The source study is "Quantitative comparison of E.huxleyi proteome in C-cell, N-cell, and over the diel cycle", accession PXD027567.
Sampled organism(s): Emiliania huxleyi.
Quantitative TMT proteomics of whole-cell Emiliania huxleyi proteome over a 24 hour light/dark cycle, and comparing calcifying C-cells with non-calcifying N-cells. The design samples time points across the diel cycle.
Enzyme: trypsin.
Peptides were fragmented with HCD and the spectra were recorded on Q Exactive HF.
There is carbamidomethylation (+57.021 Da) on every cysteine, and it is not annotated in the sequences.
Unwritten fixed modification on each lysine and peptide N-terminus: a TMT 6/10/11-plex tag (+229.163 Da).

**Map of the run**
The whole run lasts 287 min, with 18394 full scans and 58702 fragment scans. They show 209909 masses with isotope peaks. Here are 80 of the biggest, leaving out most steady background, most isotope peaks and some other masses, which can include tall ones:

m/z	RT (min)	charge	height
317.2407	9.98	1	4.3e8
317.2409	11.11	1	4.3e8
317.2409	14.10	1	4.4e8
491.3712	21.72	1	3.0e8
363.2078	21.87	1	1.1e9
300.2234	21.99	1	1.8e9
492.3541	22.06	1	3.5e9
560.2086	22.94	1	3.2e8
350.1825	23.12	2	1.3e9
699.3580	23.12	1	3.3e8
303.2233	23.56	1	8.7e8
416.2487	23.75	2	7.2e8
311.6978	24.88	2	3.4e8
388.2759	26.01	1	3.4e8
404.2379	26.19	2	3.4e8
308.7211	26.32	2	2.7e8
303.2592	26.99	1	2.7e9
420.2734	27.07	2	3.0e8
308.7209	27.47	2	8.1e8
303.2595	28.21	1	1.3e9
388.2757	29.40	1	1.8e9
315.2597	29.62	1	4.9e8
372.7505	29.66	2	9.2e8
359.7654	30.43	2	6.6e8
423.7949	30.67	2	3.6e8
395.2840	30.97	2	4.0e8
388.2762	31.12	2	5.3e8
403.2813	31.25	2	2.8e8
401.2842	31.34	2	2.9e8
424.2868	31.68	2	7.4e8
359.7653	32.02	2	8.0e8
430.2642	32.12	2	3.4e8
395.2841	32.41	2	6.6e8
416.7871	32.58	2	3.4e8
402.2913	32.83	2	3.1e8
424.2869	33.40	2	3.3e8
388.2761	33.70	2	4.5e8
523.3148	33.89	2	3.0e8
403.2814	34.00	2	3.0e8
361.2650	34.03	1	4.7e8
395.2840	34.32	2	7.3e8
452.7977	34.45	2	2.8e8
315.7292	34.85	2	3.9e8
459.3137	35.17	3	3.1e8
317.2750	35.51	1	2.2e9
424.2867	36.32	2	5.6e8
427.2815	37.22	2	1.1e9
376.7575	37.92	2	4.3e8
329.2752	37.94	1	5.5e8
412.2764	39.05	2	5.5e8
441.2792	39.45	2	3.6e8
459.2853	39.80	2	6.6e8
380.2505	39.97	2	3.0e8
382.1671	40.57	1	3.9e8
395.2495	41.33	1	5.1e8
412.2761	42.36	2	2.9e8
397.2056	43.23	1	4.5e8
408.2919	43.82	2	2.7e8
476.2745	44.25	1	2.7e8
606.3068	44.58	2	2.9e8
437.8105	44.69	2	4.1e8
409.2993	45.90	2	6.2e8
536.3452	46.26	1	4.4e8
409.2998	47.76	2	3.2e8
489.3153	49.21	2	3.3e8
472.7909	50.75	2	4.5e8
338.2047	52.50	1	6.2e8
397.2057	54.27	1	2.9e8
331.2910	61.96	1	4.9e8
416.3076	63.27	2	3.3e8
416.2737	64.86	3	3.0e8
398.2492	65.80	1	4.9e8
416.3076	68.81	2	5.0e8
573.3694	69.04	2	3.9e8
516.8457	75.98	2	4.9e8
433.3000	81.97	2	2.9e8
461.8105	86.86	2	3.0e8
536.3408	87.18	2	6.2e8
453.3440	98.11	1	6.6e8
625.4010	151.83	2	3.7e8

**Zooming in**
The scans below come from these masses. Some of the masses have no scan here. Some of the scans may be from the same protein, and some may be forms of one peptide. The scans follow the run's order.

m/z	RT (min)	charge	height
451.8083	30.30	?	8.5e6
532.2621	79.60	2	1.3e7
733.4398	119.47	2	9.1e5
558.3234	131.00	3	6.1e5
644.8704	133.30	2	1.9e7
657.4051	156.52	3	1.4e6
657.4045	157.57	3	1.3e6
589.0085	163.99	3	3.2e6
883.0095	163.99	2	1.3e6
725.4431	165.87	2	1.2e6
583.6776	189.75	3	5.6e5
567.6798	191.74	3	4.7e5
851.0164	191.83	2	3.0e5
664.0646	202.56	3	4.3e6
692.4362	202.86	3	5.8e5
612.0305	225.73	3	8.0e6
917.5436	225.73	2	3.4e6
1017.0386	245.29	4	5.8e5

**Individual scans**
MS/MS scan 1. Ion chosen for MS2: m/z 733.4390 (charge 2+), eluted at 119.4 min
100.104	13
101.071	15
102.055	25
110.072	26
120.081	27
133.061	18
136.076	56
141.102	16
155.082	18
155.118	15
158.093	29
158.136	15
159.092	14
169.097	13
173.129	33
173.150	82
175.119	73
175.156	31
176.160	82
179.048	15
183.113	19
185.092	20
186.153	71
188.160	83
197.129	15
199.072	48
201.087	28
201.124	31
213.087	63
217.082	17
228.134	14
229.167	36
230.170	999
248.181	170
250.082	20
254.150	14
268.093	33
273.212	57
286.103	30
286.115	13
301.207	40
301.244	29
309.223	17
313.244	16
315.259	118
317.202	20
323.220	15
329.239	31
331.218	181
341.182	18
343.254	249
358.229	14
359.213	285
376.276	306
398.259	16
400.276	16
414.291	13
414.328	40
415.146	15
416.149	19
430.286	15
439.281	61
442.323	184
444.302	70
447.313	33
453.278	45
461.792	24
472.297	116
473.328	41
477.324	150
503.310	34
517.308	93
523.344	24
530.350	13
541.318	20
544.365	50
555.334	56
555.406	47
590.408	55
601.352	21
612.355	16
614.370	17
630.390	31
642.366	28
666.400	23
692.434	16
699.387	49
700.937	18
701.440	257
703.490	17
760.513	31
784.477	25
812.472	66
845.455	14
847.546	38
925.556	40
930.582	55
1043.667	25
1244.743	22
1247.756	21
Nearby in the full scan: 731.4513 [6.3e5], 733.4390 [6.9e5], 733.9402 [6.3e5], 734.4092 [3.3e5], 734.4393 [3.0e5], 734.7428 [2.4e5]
Peak assignments:
ion	m/z
y(1) +K	376.276
y(2) +T	477.324
y(3) +I	590.408
y(4) +L	703.490
y(5) +G	760.513
y(6) +S	847.546
b(1) +E	359.213
b(2) +L	472.297
y(7)-64	930.582
y(8)-64	1043.667
b(3)-64	555.334
b(4)-64	642.366
b(5)-64	699.387
b(6)-64	812.472
b(7)-64	925.556
a(1)	331.218
a(2)	444.302
parent-64^2	701.440
Imm-E	102.055
tag ion	230.170
Best candidate: ELM(ox)SGLITK
How sure: 99%

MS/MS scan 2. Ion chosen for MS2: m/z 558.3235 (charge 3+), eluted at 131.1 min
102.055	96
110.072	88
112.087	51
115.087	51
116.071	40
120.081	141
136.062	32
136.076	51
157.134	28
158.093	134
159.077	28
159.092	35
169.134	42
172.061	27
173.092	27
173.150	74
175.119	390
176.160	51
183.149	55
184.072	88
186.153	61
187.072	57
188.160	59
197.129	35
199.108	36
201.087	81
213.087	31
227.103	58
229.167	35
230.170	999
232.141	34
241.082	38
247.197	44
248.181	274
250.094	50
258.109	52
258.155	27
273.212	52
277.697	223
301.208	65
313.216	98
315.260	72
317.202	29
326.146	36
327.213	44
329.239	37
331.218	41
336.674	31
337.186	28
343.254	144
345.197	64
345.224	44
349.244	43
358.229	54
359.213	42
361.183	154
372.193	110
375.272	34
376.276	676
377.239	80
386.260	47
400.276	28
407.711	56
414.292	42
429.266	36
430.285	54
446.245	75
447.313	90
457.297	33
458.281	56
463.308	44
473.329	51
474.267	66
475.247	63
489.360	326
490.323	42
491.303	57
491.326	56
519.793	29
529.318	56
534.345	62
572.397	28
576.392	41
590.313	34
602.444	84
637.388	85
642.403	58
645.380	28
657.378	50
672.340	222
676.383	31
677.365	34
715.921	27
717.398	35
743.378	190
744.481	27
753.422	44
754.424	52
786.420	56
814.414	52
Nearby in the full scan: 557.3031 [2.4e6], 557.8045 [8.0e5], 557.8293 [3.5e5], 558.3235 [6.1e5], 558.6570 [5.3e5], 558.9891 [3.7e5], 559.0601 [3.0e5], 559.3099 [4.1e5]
Peak assignments:
ion	m/z
y(1) +K	376.276
y(2) +L	489.360
y(3) +L	602.444
b(1) +D	345.197
b(2) +T	446.245
b(4) +PE	672.340
b(5) +A	743.378
b(6) +A	814.414
a(1)	317.202
a(6)	786.420
int AEG	258.109
Imm-E	102.055
tag ion	230.170
Best candidate: DTPEAAEGALLK
How sure: 99%

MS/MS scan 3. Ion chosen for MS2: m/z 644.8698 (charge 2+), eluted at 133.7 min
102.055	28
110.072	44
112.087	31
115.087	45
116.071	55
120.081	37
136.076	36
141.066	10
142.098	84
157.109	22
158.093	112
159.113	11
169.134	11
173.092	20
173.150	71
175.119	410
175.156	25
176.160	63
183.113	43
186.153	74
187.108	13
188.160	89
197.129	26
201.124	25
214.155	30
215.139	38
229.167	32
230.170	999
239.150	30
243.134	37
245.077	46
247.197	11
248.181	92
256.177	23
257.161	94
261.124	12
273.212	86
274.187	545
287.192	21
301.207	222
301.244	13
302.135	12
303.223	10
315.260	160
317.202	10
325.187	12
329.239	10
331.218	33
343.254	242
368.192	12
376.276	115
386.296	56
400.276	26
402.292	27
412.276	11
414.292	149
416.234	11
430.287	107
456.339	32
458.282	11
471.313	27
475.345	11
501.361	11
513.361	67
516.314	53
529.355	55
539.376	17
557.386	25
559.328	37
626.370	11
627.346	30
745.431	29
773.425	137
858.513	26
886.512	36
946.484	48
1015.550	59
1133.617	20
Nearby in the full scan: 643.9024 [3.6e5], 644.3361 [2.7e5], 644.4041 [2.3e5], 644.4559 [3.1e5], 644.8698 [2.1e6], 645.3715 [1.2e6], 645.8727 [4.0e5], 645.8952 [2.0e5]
Peak assignments:
ion	m/z
y(1) +R	175.119
y(2) +V	274.187
y(4) +IE	516.314
y(8)	946.484
b(1) +L	343.254
b(2) +S	430.287
b(3) +V	529.355
b(5) +DE	773.425
b(6) +I	886.512
b(7) +E	1015.550
y(1)-18	157.109
y(1)-17	158.093
y(2)-18	256.177
y(2)-17	257.161
y(5)-18	627.346
b(2)-18	412.276
b(4)-18	626.370
a(1)	315.260
a(2)	402.292
a(3)	501.361
a(5)	745.431
a(6)	858.513
int SVD	302.135
Imm-E	102.055
Imm-R-17	112.087
tag ion	230.170
Best candidate: LSVDEIEVR
How sure: 99%

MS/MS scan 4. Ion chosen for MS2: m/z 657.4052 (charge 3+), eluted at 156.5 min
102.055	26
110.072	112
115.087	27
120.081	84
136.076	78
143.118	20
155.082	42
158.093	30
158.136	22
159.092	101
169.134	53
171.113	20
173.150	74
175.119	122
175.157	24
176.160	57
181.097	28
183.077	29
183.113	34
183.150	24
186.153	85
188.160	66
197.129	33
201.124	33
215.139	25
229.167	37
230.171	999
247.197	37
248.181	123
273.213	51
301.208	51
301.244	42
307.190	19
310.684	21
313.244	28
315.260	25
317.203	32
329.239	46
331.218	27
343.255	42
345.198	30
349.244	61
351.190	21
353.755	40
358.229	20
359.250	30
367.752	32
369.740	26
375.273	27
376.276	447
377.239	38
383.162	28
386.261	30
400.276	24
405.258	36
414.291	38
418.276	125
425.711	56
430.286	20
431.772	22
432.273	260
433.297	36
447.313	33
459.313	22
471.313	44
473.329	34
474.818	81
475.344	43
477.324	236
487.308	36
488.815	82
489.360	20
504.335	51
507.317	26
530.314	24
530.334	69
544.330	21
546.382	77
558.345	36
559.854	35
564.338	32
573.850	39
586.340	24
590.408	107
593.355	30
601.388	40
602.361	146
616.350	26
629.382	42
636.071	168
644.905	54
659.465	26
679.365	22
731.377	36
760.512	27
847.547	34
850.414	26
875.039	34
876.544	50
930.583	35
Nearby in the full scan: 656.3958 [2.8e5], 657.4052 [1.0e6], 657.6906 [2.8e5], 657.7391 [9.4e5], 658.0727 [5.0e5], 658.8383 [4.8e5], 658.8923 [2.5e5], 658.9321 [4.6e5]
Compared with scan 1, this peptide measures about 504.33 Da heavier. Recurring here: that scan's y(1), y(2), y(3), y(5) and y(6).
Peak assignments:
ion	m/z
y(1) +K	376.276
y(2) +T	477.324
y(3) +I	590.408
y(5) +GL	760.512
y(6) +S	847.547
b(1) +F	377.239
b(2)^2 +K	367.752
b(3)^2 +E	432.273
b(4)^2 +L	488.815
y(1)-17	359.250
y(2)-18	459.313
y(7)-64	930.583
a(1)	349.244
parent-64^3	636.071
Imm-E	102.055
Imm-F	120.081
tag ion	230.171
Best candidate: FKELM(ox)SGLITK
How sure: 99%

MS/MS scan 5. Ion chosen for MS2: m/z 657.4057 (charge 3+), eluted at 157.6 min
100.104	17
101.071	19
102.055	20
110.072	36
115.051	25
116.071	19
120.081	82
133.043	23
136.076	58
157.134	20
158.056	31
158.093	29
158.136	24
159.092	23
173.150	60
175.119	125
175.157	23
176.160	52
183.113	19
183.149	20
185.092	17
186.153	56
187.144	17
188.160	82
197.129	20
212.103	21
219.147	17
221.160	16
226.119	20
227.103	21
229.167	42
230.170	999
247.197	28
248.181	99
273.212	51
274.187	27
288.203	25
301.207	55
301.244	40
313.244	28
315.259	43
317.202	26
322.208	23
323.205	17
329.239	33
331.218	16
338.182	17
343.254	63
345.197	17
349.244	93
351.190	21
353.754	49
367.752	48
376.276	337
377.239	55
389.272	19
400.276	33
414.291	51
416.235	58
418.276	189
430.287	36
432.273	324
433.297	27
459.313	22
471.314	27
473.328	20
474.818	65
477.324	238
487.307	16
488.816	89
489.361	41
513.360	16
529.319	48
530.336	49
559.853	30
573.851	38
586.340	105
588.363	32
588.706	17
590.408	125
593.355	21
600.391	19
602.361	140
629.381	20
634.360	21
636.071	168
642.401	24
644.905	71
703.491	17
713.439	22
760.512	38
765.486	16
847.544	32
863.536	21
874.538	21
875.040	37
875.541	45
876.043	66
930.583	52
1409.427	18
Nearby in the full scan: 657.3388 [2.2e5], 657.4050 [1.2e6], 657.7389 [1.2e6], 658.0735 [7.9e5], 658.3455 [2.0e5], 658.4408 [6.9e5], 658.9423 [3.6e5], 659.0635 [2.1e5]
The same precursor as scan 4. Shared peaks include scan 4's b(2)^2, b(3)^2, b(4)^2, y(1), y(2), y(3), y(5) and y(6).
Peak assignments:
ion	m/z
y(1) +K	376.276
y(2) +T	477.324
y(3) +I	590.408
y(4) +L	703.491
y(5) +G	760.512
y(6) +S	847.544
b(1) +F	377.239
b(2)^2 +K	367.752
b(3) +E	863.536
b(3)^2	432.273
b(4)^2 +L	488.816
b(7)^2 +M(ox)SG	634.360
y(2)-18	459.313
y(7)-64	930.583
a(1)	349.244
parent-64^3	636.071
int KEL	600.391
Imm-E	102.055
Imm-F	120.081
tag ion	230.170
Best candidate: FKELM(ox)SGLITK
How sure: 99%

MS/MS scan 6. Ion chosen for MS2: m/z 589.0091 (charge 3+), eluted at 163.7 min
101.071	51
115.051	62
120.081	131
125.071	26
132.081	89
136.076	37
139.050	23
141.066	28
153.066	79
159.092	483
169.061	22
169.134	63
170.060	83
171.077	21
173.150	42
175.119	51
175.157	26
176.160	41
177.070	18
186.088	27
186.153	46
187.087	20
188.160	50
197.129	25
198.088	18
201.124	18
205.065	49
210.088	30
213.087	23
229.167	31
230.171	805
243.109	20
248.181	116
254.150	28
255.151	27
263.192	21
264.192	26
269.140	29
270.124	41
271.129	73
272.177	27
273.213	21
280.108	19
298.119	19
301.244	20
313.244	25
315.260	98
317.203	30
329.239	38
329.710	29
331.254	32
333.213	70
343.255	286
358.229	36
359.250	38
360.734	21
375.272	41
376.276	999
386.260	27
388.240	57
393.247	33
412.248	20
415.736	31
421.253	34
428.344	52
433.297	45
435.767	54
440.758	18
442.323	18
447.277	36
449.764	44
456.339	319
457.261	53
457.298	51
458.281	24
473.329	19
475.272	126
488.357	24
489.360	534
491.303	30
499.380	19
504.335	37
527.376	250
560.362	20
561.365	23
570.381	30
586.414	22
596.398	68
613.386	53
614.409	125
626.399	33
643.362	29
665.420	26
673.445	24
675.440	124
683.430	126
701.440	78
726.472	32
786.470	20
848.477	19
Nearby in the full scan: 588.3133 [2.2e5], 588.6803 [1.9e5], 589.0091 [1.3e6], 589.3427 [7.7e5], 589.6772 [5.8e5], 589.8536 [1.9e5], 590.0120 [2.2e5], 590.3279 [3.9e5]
Peak assignments:
ion	m/z
y(1) +K	376.276
y(2) +L	489.360
y(3) +W	675.440
b(1) +L	343.255
b(2) +I	456.339
b(3) +A	527.376
b(4) +S	614.409
b(5) +S	701.440
b(6) +M(ox)	848.477
y(1)-17	359.250
y(3)-17^2	329.710
y(4)-17	786.470
b(4)-18	596.398
b(5)-18	683.430
a(1)	315.260
a(2)	428.344
a(3)	499.380
a(4)	586.414
a(5)	673.445
int GG	115.051
int M(ox)G-28	177.070
int GQ	186.088
int M(ox)G	205.065
int GGQ	243.109
Imm-Q	101.071
Imm-W	159.092
tag ion	230.171
Best candidate: LIASSM(ox)GGQWLK
How sure: 99%

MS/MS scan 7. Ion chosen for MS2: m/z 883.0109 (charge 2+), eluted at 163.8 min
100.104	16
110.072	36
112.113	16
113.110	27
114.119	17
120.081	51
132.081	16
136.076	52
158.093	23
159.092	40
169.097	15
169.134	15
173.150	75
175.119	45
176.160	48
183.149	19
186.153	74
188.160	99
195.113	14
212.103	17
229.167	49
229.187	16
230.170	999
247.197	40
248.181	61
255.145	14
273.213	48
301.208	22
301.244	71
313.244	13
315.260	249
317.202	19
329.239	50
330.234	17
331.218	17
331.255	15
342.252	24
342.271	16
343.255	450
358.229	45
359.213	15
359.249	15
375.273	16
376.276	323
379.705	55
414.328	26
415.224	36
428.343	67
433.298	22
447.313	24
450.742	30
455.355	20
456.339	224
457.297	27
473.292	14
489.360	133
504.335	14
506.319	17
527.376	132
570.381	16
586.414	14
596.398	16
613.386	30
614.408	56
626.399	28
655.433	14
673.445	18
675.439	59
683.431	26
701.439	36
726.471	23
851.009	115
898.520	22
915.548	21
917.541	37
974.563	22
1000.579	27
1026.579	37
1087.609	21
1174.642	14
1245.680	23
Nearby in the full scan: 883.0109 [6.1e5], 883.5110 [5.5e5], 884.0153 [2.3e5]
The same neutral mass as scan 6, in a different charge state and at about the same time. The peaks in common include that scan's b(1), b(2), b(3), b(4), b(5), y(1), y(2) and y(3).
Peak assignments:
ion	m/z
y(1) +K	376.276
y(2) +L	489.360
y(3) +W	675.439
y(6) +GGQ	917.541
b(1) +L	343.255
b(2) +I	456.339
b(3) +A	527.376
b(4) +S	614.408
b(5) +S	701.439
y(1)-17	359.249
y(7)-64	1000.579
y(8)-64	1087.609
y(9)-64	1174.642
y(10)-64	1245.680
b(4)-18	596.398
b(5)-18	683.431
b(8)-64	898.520
b(9)-64	1026.579
a(1)	315.260
a(2)	428.343
a(4)	586.414
a(5)	673.445
parent-64^2	851.009
Imm-W	159.092
tag ion	230.170
Best candidate: LIASSM(ox)GGQWLK
How sure: 99%

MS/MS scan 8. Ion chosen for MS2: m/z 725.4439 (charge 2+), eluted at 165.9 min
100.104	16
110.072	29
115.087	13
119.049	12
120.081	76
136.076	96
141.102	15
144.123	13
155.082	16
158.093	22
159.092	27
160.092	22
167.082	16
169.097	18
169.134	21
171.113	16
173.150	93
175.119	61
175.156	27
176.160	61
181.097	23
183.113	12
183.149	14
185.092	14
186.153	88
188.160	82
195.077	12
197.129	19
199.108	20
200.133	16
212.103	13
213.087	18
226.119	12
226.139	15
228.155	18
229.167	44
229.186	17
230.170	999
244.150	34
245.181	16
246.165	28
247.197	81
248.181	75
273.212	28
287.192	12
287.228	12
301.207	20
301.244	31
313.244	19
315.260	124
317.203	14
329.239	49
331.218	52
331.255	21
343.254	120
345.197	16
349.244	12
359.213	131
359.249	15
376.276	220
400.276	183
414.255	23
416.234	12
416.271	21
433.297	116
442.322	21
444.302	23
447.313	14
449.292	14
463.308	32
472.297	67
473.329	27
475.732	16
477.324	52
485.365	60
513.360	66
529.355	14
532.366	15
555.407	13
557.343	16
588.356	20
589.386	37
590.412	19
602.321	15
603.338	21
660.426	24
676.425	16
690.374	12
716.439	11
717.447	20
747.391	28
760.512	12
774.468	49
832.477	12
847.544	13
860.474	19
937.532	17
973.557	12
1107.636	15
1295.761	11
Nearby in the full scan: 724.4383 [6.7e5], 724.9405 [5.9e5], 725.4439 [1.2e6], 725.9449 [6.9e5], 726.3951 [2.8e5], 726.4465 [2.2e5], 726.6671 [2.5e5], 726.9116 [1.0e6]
Against scan 1, the neutral mass is about 15.99 Da lighter. Shared peaks include that scan's b(1), b(2), y(1), y(2), y(3), y(5) and y(6).
Peak assignments:
ion	m/z
y(1) +K	376.276
y(2) +T	477.324
y(3) +I	590.412
y(5) +GL	760.512
y(6) +S	847.544
b(1) +E	359.213
b(2) +L	472.297
b(3) +M	603.338
b(4) +S	690.374
b(5) +G	747.391
b(6) +L	860.474
b(7) +I	973.557
y(1)-17	359.249
a(1)	331.218
a(2)	444.302
a(6)	832.477
parent-18^2	716.439
tag ion	230.170
Best candidate: ELMSGLITK
How sure: 99%

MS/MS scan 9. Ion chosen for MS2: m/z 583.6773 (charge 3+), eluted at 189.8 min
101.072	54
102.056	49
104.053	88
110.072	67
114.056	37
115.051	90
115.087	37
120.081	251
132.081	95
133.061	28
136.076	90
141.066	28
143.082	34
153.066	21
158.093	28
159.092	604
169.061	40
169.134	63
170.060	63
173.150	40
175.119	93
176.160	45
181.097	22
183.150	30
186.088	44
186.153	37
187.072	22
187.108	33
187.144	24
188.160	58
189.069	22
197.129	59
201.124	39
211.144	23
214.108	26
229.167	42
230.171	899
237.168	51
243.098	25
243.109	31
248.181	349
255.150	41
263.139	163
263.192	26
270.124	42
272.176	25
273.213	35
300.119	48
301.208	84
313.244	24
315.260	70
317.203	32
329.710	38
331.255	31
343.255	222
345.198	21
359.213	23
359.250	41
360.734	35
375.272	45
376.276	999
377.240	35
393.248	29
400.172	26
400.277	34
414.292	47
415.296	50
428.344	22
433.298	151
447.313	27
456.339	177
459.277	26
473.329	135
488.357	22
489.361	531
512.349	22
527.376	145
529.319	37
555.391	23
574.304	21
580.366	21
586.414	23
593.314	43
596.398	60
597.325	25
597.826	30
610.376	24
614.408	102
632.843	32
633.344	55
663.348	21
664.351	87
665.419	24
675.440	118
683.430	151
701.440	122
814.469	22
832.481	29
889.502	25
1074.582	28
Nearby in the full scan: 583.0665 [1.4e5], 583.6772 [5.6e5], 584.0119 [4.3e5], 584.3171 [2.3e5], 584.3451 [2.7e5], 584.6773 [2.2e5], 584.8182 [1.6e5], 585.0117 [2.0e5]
Against scan 6, the neutral mass is about 16.00 Da lighter. Shared peaks include that scan's b(1), b(2), b(3), b(4), b(5), y(1), y(2) and y(3). Moved by the same mass: scan 6's b(6) to 832.481.
Peak assignments:
ion	m/z
y(1) +K	376.276
y(2) +L	489.361
y(3) +W	675.440
y(6)^2 +GGQ	459.277
b(1) +L	343.255
b(2) +I	456.339
b(3) +A	527.376
b(4) +S	614.408
b(5) +S	701.440
b(6) +M	832.481
b(7) +G	889.502
b(9) +GQ	1074.582
y(1)-17	359.250
y(3)-17^2	329.710
b(4)-18	596.398
b(5)-18	683.430
b(6)-18	814.469
a(1)	315.260
a(2)	428.344
a(4)	586.414
int GG	115.051
int GQ-28	158.093
int GQ	186.088
int MG	189.069
int GGQ	243.109
Imm-Q	101.072
Imm-M	104.053
Imm-W	159.092
tag ion	230.171
Best candidate: LIASSMGGQWLK
How sure: 99%

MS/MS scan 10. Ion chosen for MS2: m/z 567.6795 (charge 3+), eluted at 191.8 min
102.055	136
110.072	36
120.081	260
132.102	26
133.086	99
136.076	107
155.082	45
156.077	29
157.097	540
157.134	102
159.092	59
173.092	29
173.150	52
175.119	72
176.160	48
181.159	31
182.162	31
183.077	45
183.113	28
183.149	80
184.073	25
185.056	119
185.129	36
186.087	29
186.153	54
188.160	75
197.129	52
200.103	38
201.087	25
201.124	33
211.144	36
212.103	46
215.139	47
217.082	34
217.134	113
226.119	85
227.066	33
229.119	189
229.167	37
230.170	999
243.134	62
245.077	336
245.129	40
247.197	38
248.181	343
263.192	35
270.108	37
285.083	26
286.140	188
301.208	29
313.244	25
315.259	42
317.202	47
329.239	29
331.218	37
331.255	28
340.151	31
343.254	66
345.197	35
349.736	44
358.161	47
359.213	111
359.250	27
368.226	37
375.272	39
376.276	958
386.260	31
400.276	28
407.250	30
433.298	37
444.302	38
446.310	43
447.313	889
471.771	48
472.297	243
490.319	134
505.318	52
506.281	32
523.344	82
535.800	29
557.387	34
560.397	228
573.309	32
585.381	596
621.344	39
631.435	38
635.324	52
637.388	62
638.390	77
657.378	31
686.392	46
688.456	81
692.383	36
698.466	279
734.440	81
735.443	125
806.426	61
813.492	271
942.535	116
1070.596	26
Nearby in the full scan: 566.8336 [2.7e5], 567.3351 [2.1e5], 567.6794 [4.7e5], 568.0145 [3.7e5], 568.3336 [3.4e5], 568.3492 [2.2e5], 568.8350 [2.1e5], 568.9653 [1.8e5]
Peak assignments:
ion	m/z
y(1) +K	376.276
y(2) +A	447.313
y(3) +L	560.397
y(4) +A	631.435
y(5) +G	688.456
b(1) +E	359.213
b(2) +L	472.297
b(3) +L	585.381
b(4) +L	698.466
b(5) +D	813.492
b(6) +E	942.535
b(8) +AG	1070.596
y(1)-17	359.250
a(1)	331.218
a(2)	444.302
a(3)	557.387
int AGA	200.103
int LDE-18	340.151
int LDE	358.161
Imm-E	102.055
tag ion	230.170
Best candidate: ELLLDEAGALAK
How sure: 99%

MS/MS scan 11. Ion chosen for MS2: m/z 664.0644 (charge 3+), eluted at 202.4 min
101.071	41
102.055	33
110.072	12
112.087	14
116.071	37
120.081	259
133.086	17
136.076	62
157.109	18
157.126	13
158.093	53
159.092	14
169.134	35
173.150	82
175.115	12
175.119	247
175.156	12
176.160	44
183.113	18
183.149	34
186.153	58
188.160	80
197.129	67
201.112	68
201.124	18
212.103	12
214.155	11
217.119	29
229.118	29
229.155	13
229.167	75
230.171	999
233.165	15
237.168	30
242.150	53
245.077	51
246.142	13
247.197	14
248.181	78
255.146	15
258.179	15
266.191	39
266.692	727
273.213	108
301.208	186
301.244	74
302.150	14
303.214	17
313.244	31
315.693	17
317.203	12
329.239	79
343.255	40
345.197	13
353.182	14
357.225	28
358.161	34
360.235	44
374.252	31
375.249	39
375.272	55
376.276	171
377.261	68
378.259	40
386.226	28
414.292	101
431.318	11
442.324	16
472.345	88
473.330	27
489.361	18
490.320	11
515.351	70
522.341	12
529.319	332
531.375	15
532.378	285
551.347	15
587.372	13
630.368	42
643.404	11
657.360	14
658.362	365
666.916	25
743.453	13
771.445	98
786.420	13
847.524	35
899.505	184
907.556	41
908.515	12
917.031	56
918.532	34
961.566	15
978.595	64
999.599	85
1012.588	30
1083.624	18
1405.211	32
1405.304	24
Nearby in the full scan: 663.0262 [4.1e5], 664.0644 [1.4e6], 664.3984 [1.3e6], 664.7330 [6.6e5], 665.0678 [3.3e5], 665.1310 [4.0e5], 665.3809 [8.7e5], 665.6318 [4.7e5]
Peak assignments:
ion	m/z
y(1) +R	175.119
y(2) +K	532.378
y(2)^2	266.692
y(5) +FLD	907.556
y(6) +A	978.595
y(9)^2 +LQL	666.916
b(1) +A	301.208
b(2) +L	414.292
b(3) +D	529.319
b(4) +E	658.362
b(5) +L	771.445
b(6) +Q	899.505
b(7) +L	1012.588
b(8) +A	1083.624
y(1)-18	157.109
y(1)-17	158.093
y(2)-17	515.351
y(2)-17^2	258.179
y(3)-17^2	315.693
y(6)-17	961.566
a(1)	273.213
a(4)	630.368
a(5)	743.453
int LD-28	201.124
int LQ-28	214.155
int LD	229.118
int LQ	242.150
int DE	245.077
int LDE	358.161
Imm-Q	101.071
Imm-E	102.055
Imm-R-17	112.087
Imm-F	120.081
tag ion	230.171
Best candidate: ALDELQLAFLDKR
How sure: 99%

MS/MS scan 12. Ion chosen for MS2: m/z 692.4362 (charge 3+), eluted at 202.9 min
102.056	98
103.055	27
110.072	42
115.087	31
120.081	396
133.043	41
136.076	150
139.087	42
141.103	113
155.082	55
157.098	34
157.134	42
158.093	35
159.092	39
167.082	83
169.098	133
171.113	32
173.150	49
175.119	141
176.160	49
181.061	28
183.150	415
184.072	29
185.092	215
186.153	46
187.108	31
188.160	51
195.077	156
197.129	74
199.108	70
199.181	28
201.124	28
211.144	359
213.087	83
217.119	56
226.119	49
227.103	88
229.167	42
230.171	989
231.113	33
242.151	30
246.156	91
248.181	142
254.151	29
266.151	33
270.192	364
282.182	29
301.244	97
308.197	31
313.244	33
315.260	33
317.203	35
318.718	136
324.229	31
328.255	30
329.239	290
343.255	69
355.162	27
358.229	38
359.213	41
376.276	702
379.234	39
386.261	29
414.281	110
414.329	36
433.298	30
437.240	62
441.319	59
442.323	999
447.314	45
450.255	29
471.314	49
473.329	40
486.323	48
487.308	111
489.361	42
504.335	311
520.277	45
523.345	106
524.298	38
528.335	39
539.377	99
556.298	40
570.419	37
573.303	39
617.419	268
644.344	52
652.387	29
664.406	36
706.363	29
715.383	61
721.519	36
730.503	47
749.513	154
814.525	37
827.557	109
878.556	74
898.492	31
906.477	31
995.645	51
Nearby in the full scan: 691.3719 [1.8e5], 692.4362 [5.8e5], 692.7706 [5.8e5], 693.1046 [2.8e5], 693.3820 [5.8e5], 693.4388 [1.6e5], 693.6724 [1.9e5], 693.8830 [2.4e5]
Peak assignments:
ion	m/z
y(1) +K	376.276
y(2) +Q	504.335
y(3) +I	617.419
y(4) +L	730.503
y(5) +P	827.557
y(5)^2	414.281
y(7) +PA	995.645
b(1) +V	329.239
b(2) +L	442.323
b(3) +P	539.377
b(5) +PL	749.513
b(6) +E	878.556
y(2)-18	486.323
y(2)-17	487.308
a(1)	301.244
a(2)	414.329
a(5)	721.519
int PAP	266.151
int APL	282.182
int LPP	308.197
int PLI	324.229
int PAPL	379.234
int PPLE	437.240
Imm-E	102.056
tag ion	230.171
Best candidate: VLPPLETTPAPLIQK
How sure: 99%

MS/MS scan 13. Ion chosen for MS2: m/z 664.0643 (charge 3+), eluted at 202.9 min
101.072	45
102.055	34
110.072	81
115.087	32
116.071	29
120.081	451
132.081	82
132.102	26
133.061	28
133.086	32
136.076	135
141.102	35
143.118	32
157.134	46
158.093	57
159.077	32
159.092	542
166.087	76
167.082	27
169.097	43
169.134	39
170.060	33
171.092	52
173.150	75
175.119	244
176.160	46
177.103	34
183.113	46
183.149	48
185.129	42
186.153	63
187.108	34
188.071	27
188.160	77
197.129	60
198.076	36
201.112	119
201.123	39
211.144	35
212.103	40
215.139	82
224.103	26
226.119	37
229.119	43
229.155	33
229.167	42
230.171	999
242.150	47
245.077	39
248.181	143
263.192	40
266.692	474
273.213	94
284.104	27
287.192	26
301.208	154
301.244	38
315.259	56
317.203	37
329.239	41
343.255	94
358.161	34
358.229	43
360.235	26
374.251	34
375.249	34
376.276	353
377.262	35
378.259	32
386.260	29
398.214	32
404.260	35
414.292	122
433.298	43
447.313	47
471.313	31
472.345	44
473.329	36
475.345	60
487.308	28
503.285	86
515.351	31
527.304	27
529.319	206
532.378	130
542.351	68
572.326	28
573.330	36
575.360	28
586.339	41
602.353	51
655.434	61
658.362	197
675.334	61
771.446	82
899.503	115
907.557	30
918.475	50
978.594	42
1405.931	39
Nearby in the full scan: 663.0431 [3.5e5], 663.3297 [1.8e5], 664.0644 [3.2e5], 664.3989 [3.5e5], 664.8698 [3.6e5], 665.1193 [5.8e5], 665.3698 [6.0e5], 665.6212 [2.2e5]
Same precursor as scan 11. Recurring here: scan 11's b(4), b(5), b(6), y(1), y(2), y(2)^2, y(5) and y(6).
Peak assignments:
ion	m/z
y(1) +R	175.119
y(2) +K	532.378
y(2)^2	266.692
y(5) +FLD	907.557
y(6) +A	978.594
b(1) +A	301.208
b(2) +L	414.292
b(3) +D	529.319
b(4) +E	658.362
b(5) +L	771.446
b(6) +Q	899.503
y(1)-17	158.093
y(2)-17	515.351
a(1)	273.213
int LDE	358.161
Imm-Q	101.072
Imm-E	102.055
Imm-F	120.081
tag ion	230.171
Best candidate: ALDELQLAFLDKR
How sure: 99%

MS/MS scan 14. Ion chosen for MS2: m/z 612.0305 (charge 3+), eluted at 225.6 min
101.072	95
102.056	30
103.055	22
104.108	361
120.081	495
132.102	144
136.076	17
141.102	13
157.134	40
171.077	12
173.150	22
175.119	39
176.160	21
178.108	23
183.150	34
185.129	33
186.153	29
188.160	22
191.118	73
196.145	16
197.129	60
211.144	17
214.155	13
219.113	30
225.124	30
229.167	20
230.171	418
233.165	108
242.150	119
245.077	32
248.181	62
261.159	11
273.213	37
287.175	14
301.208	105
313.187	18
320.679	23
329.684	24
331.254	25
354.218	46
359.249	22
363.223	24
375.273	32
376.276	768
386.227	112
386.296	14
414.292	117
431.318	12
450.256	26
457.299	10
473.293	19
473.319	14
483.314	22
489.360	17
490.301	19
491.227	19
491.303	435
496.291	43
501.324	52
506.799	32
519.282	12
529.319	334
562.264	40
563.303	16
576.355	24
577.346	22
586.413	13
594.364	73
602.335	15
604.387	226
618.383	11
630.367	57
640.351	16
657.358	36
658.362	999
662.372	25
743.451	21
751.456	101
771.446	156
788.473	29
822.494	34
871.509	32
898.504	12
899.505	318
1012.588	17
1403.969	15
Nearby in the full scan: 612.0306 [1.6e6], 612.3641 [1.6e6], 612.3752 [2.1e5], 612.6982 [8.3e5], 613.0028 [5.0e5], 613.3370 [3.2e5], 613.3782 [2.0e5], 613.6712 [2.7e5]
Against scan 13, the neutral mass is about 156.10 Da lighter. The peaks in common include that scan's b(1), b(2), b(3), b(4), b(5) and b(6). Moved by the same mass: that scan's y(2) to 376.276 (y(1) here), y(5) to 751.456 (y(4) here), y(6) to 822.494 (y(5) here).
Peak assignments:
ion	m/z
y(1) +K	376.276
y(2) +D	491.303
y(3) +L	604.387
y(4) +F	751.456
y(5) +A	822.494
b(1) +A	301.208
b(2) +L	414.292
b(3) +D	529.319
b(4) +E	658.362
b(5) +L	771.446
b(6) +Q	899.505
b(7) +L	1012.588
y(1)-17	359.249
y(2)-18	473.293
b(4)-18	640.351
a(1)	273.213
a(2)	386.296
a(3)	501.324
a(4)	630.367
a(5)	743.451
a(6)	871.509
int LA-28	157.134
int LA	185.129
int AF-28	191.118
int LQ-28	214.155
int AF	219.113
int FL-28	233.165
int LQ	242.150
int DE	245.077
int FL	261.159
int QLA	313.187
Imm-Q	101.072
Imm-E	102.056
Imm-F	120.081
tag ion	230.171
Best candidate: ALDELQLAFLDK
How sure: 99%

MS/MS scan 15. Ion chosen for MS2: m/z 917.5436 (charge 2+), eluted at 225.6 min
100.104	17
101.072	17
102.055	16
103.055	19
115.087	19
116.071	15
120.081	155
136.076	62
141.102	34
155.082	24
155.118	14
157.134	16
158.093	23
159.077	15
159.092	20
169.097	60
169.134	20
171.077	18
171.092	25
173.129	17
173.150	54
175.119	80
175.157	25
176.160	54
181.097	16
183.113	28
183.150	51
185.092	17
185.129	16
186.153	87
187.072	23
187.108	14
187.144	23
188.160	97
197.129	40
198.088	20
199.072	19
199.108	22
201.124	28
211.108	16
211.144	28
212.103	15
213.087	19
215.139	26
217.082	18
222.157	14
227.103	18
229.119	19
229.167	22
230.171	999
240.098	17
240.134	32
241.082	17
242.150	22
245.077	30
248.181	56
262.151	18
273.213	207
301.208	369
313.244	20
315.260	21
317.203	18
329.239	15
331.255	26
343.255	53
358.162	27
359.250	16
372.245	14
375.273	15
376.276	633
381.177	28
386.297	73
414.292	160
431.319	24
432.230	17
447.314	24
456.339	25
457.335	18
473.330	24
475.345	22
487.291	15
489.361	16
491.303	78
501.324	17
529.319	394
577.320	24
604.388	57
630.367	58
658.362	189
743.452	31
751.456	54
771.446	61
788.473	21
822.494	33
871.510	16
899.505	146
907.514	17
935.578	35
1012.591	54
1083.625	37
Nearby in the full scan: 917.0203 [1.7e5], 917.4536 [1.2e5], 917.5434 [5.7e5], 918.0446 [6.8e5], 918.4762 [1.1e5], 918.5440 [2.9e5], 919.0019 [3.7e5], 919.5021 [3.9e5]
Same neutral mass as scan 14, in a different charge state and at about the same time. Recurring here: that scan's b(5), b(6), b(7), y(1), y(2), y(3), y(4) and y(5).
Peak assignments:
ion	m/z
y(1) +K	376.276
y(2) +D	491.303
y(3) +L	604.388
y(4) +F	751.456
y(5) +A	822.494
y(6) +L	935.578
b(1) +A	301.208
b(2) +L	414.292
b(3) +D	529.319
b(4) +E	658.362
b(5) +L	771.446
b(6) +Q	899.505
b(7) +L	1012.591
b(8) +A	1083.625
y(1)-17	359.250
a(1)	273.213
a(2)	386.297
a(3)	501.324
a(4)	630.367
a(5)	743.452
a(6)	871.510
int LA-28	157.134
int LA	185.129
int LD-28	201.124
int DE-28	217.082
int LD	229.119
int LQ	242.150
int DE	245.077
int LDE	358.162
Imm-Q	101.072
Imm-E	102.055
Imm-F	120.081
tag ion	230.171
Best candidate: ALDELQLAFLDK
How sure: 99%

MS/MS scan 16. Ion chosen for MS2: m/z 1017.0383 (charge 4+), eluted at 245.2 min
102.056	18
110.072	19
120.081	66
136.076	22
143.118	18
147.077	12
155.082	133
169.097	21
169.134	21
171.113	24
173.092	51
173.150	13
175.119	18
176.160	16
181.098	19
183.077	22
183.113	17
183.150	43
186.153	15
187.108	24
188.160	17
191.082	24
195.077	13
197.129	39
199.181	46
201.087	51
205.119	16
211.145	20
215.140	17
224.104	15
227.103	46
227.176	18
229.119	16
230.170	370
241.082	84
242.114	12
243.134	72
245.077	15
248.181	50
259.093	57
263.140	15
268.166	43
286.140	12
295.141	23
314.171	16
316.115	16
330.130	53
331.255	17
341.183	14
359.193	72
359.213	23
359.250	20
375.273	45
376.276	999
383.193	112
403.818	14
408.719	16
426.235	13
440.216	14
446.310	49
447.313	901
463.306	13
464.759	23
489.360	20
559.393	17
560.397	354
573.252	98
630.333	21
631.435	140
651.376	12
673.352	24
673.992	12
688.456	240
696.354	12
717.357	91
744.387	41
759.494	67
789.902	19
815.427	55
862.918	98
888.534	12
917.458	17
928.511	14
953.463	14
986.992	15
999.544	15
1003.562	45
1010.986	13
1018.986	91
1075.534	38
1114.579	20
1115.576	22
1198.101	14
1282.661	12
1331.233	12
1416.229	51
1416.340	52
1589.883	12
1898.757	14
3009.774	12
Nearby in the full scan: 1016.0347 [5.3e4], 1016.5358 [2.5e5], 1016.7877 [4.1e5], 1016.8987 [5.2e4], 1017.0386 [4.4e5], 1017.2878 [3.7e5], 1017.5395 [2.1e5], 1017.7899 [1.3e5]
Peak assignments:
ion	m/z
y(1) +K	376.276
y(2) +A	447.313
y(3) +L	560.397
y(4) +A	631.435
y(5) +G	688.456
y(6) +A	759.494
y(7) +E	888.534
y(8) +D	1003.562
b(1) +E	359.213
b(3) +WQ	673.352
b(4) +A	744.387
b(5) +A	815.427
b(6) +I	928.511
b(7) +A	999.544
b(8) +D	1114.579
b(14)^2	862.918
b(17)^2 +PTN	1018.986
b(18)^2 +L	1075.534
y(1)-17	359.250
b(11)-18^2	696.354
b(16)-17^2	953.463
int PA	169.097
int EA-28	173.092
int EA-18	183.077
int LL-28	199.181
int EA	201.087
int LE-28	215.140
int LL	227.176
int LD	229.119
int EE-18	241.082
int LE	243.134
int DE	245.077
int EE	259.093
int LEA	314.171
int DEA	316.115
int EAE	330.130
int PTNL	426.235
Imm-E	102.056
Imm-H	110.072
tag ion	230.170
b(8) isotope	1115.576
Best candidate: EWQAAIADGTHPAM(ox)PTNLLEAEELLLDEAGALAK via the M+2 peak
How sure: 95%

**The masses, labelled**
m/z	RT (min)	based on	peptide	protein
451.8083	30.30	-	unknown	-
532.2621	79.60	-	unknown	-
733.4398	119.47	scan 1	ELM(ox)SGLITK	Acetyl-CoA carboxylase (A0A7S3X210)
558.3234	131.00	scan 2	DTPEAAEGALLK	Acetyl-CoA carboxylase (A0A7S3X210)
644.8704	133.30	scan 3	LSVDEIEVR	Acetyl-CoA carboxylase (A0A7S3X210)
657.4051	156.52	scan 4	FKELM(ox)SGLITK	Acetyl-CoA carboxylase (A0A7S3X210)
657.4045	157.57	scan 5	FKELM(ox)SGLITK	Acetyl-CoA carboxylase (A0A7S3X210)
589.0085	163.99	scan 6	LIASSM(ox)GGQWLK	Acetyl-CoA carboxylase (A0A7S3X210)
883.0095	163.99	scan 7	LIASSM(ox)GGQWLK	Acetyl-CoA carboxylase (A0A7S3X210)
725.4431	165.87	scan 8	ELMSGLITK	Acetyl-CoA carboxylase (A0A7S3X210)
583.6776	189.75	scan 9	LIASSMGGQWLK	Acetyl-CoA carboxylase (A0A7S3X210)
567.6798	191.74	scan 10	ELLLDEAGALAK	Acetyl-CoA carboxylase (A0A7S3X210)
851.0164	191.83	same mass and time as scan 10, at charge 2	ELLLDEAGALAK	Acetyl-CoA carboxylase (A0A7S3X210)
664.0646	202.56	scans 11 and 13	ALDELQLAFLDKR	Acetyl-CoA carboxylase (A0A7S3X210)
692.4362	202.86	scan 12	VLPPLETTPAPLIQK	Acetyl-CoA carboxylase (A0A7S3X210)
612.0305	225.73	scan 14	ALDELQLAFLDK	Acetyl-CoA carboxylase (A0A7S3X210)
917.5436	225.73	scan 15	ALDELQLAFLDK	Acetyl-CoA carboxylase (A0A7S3X210)
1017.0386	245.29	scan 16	EWQAAIADGTHPAM(ox)PTNLLEAEELLLDEAGALAK via the M+2 peak	Acetyl-CoA carboxylase (A0A7S3X210)

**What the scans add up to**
- Scans 1, 2, 3, 4, 5, 6, 7, 8, 9, 10, 11, 12, 13, 14, 15 and 16: 10 peptides of Acetyl-CoA carboxylase (EHUX00137_LOCUS42096, A0A7S3X210). These scans cover residues 1337-1361, 1374-1399, 1407-1415, 1430-1441 and 1511-1544 of its 2008 residues.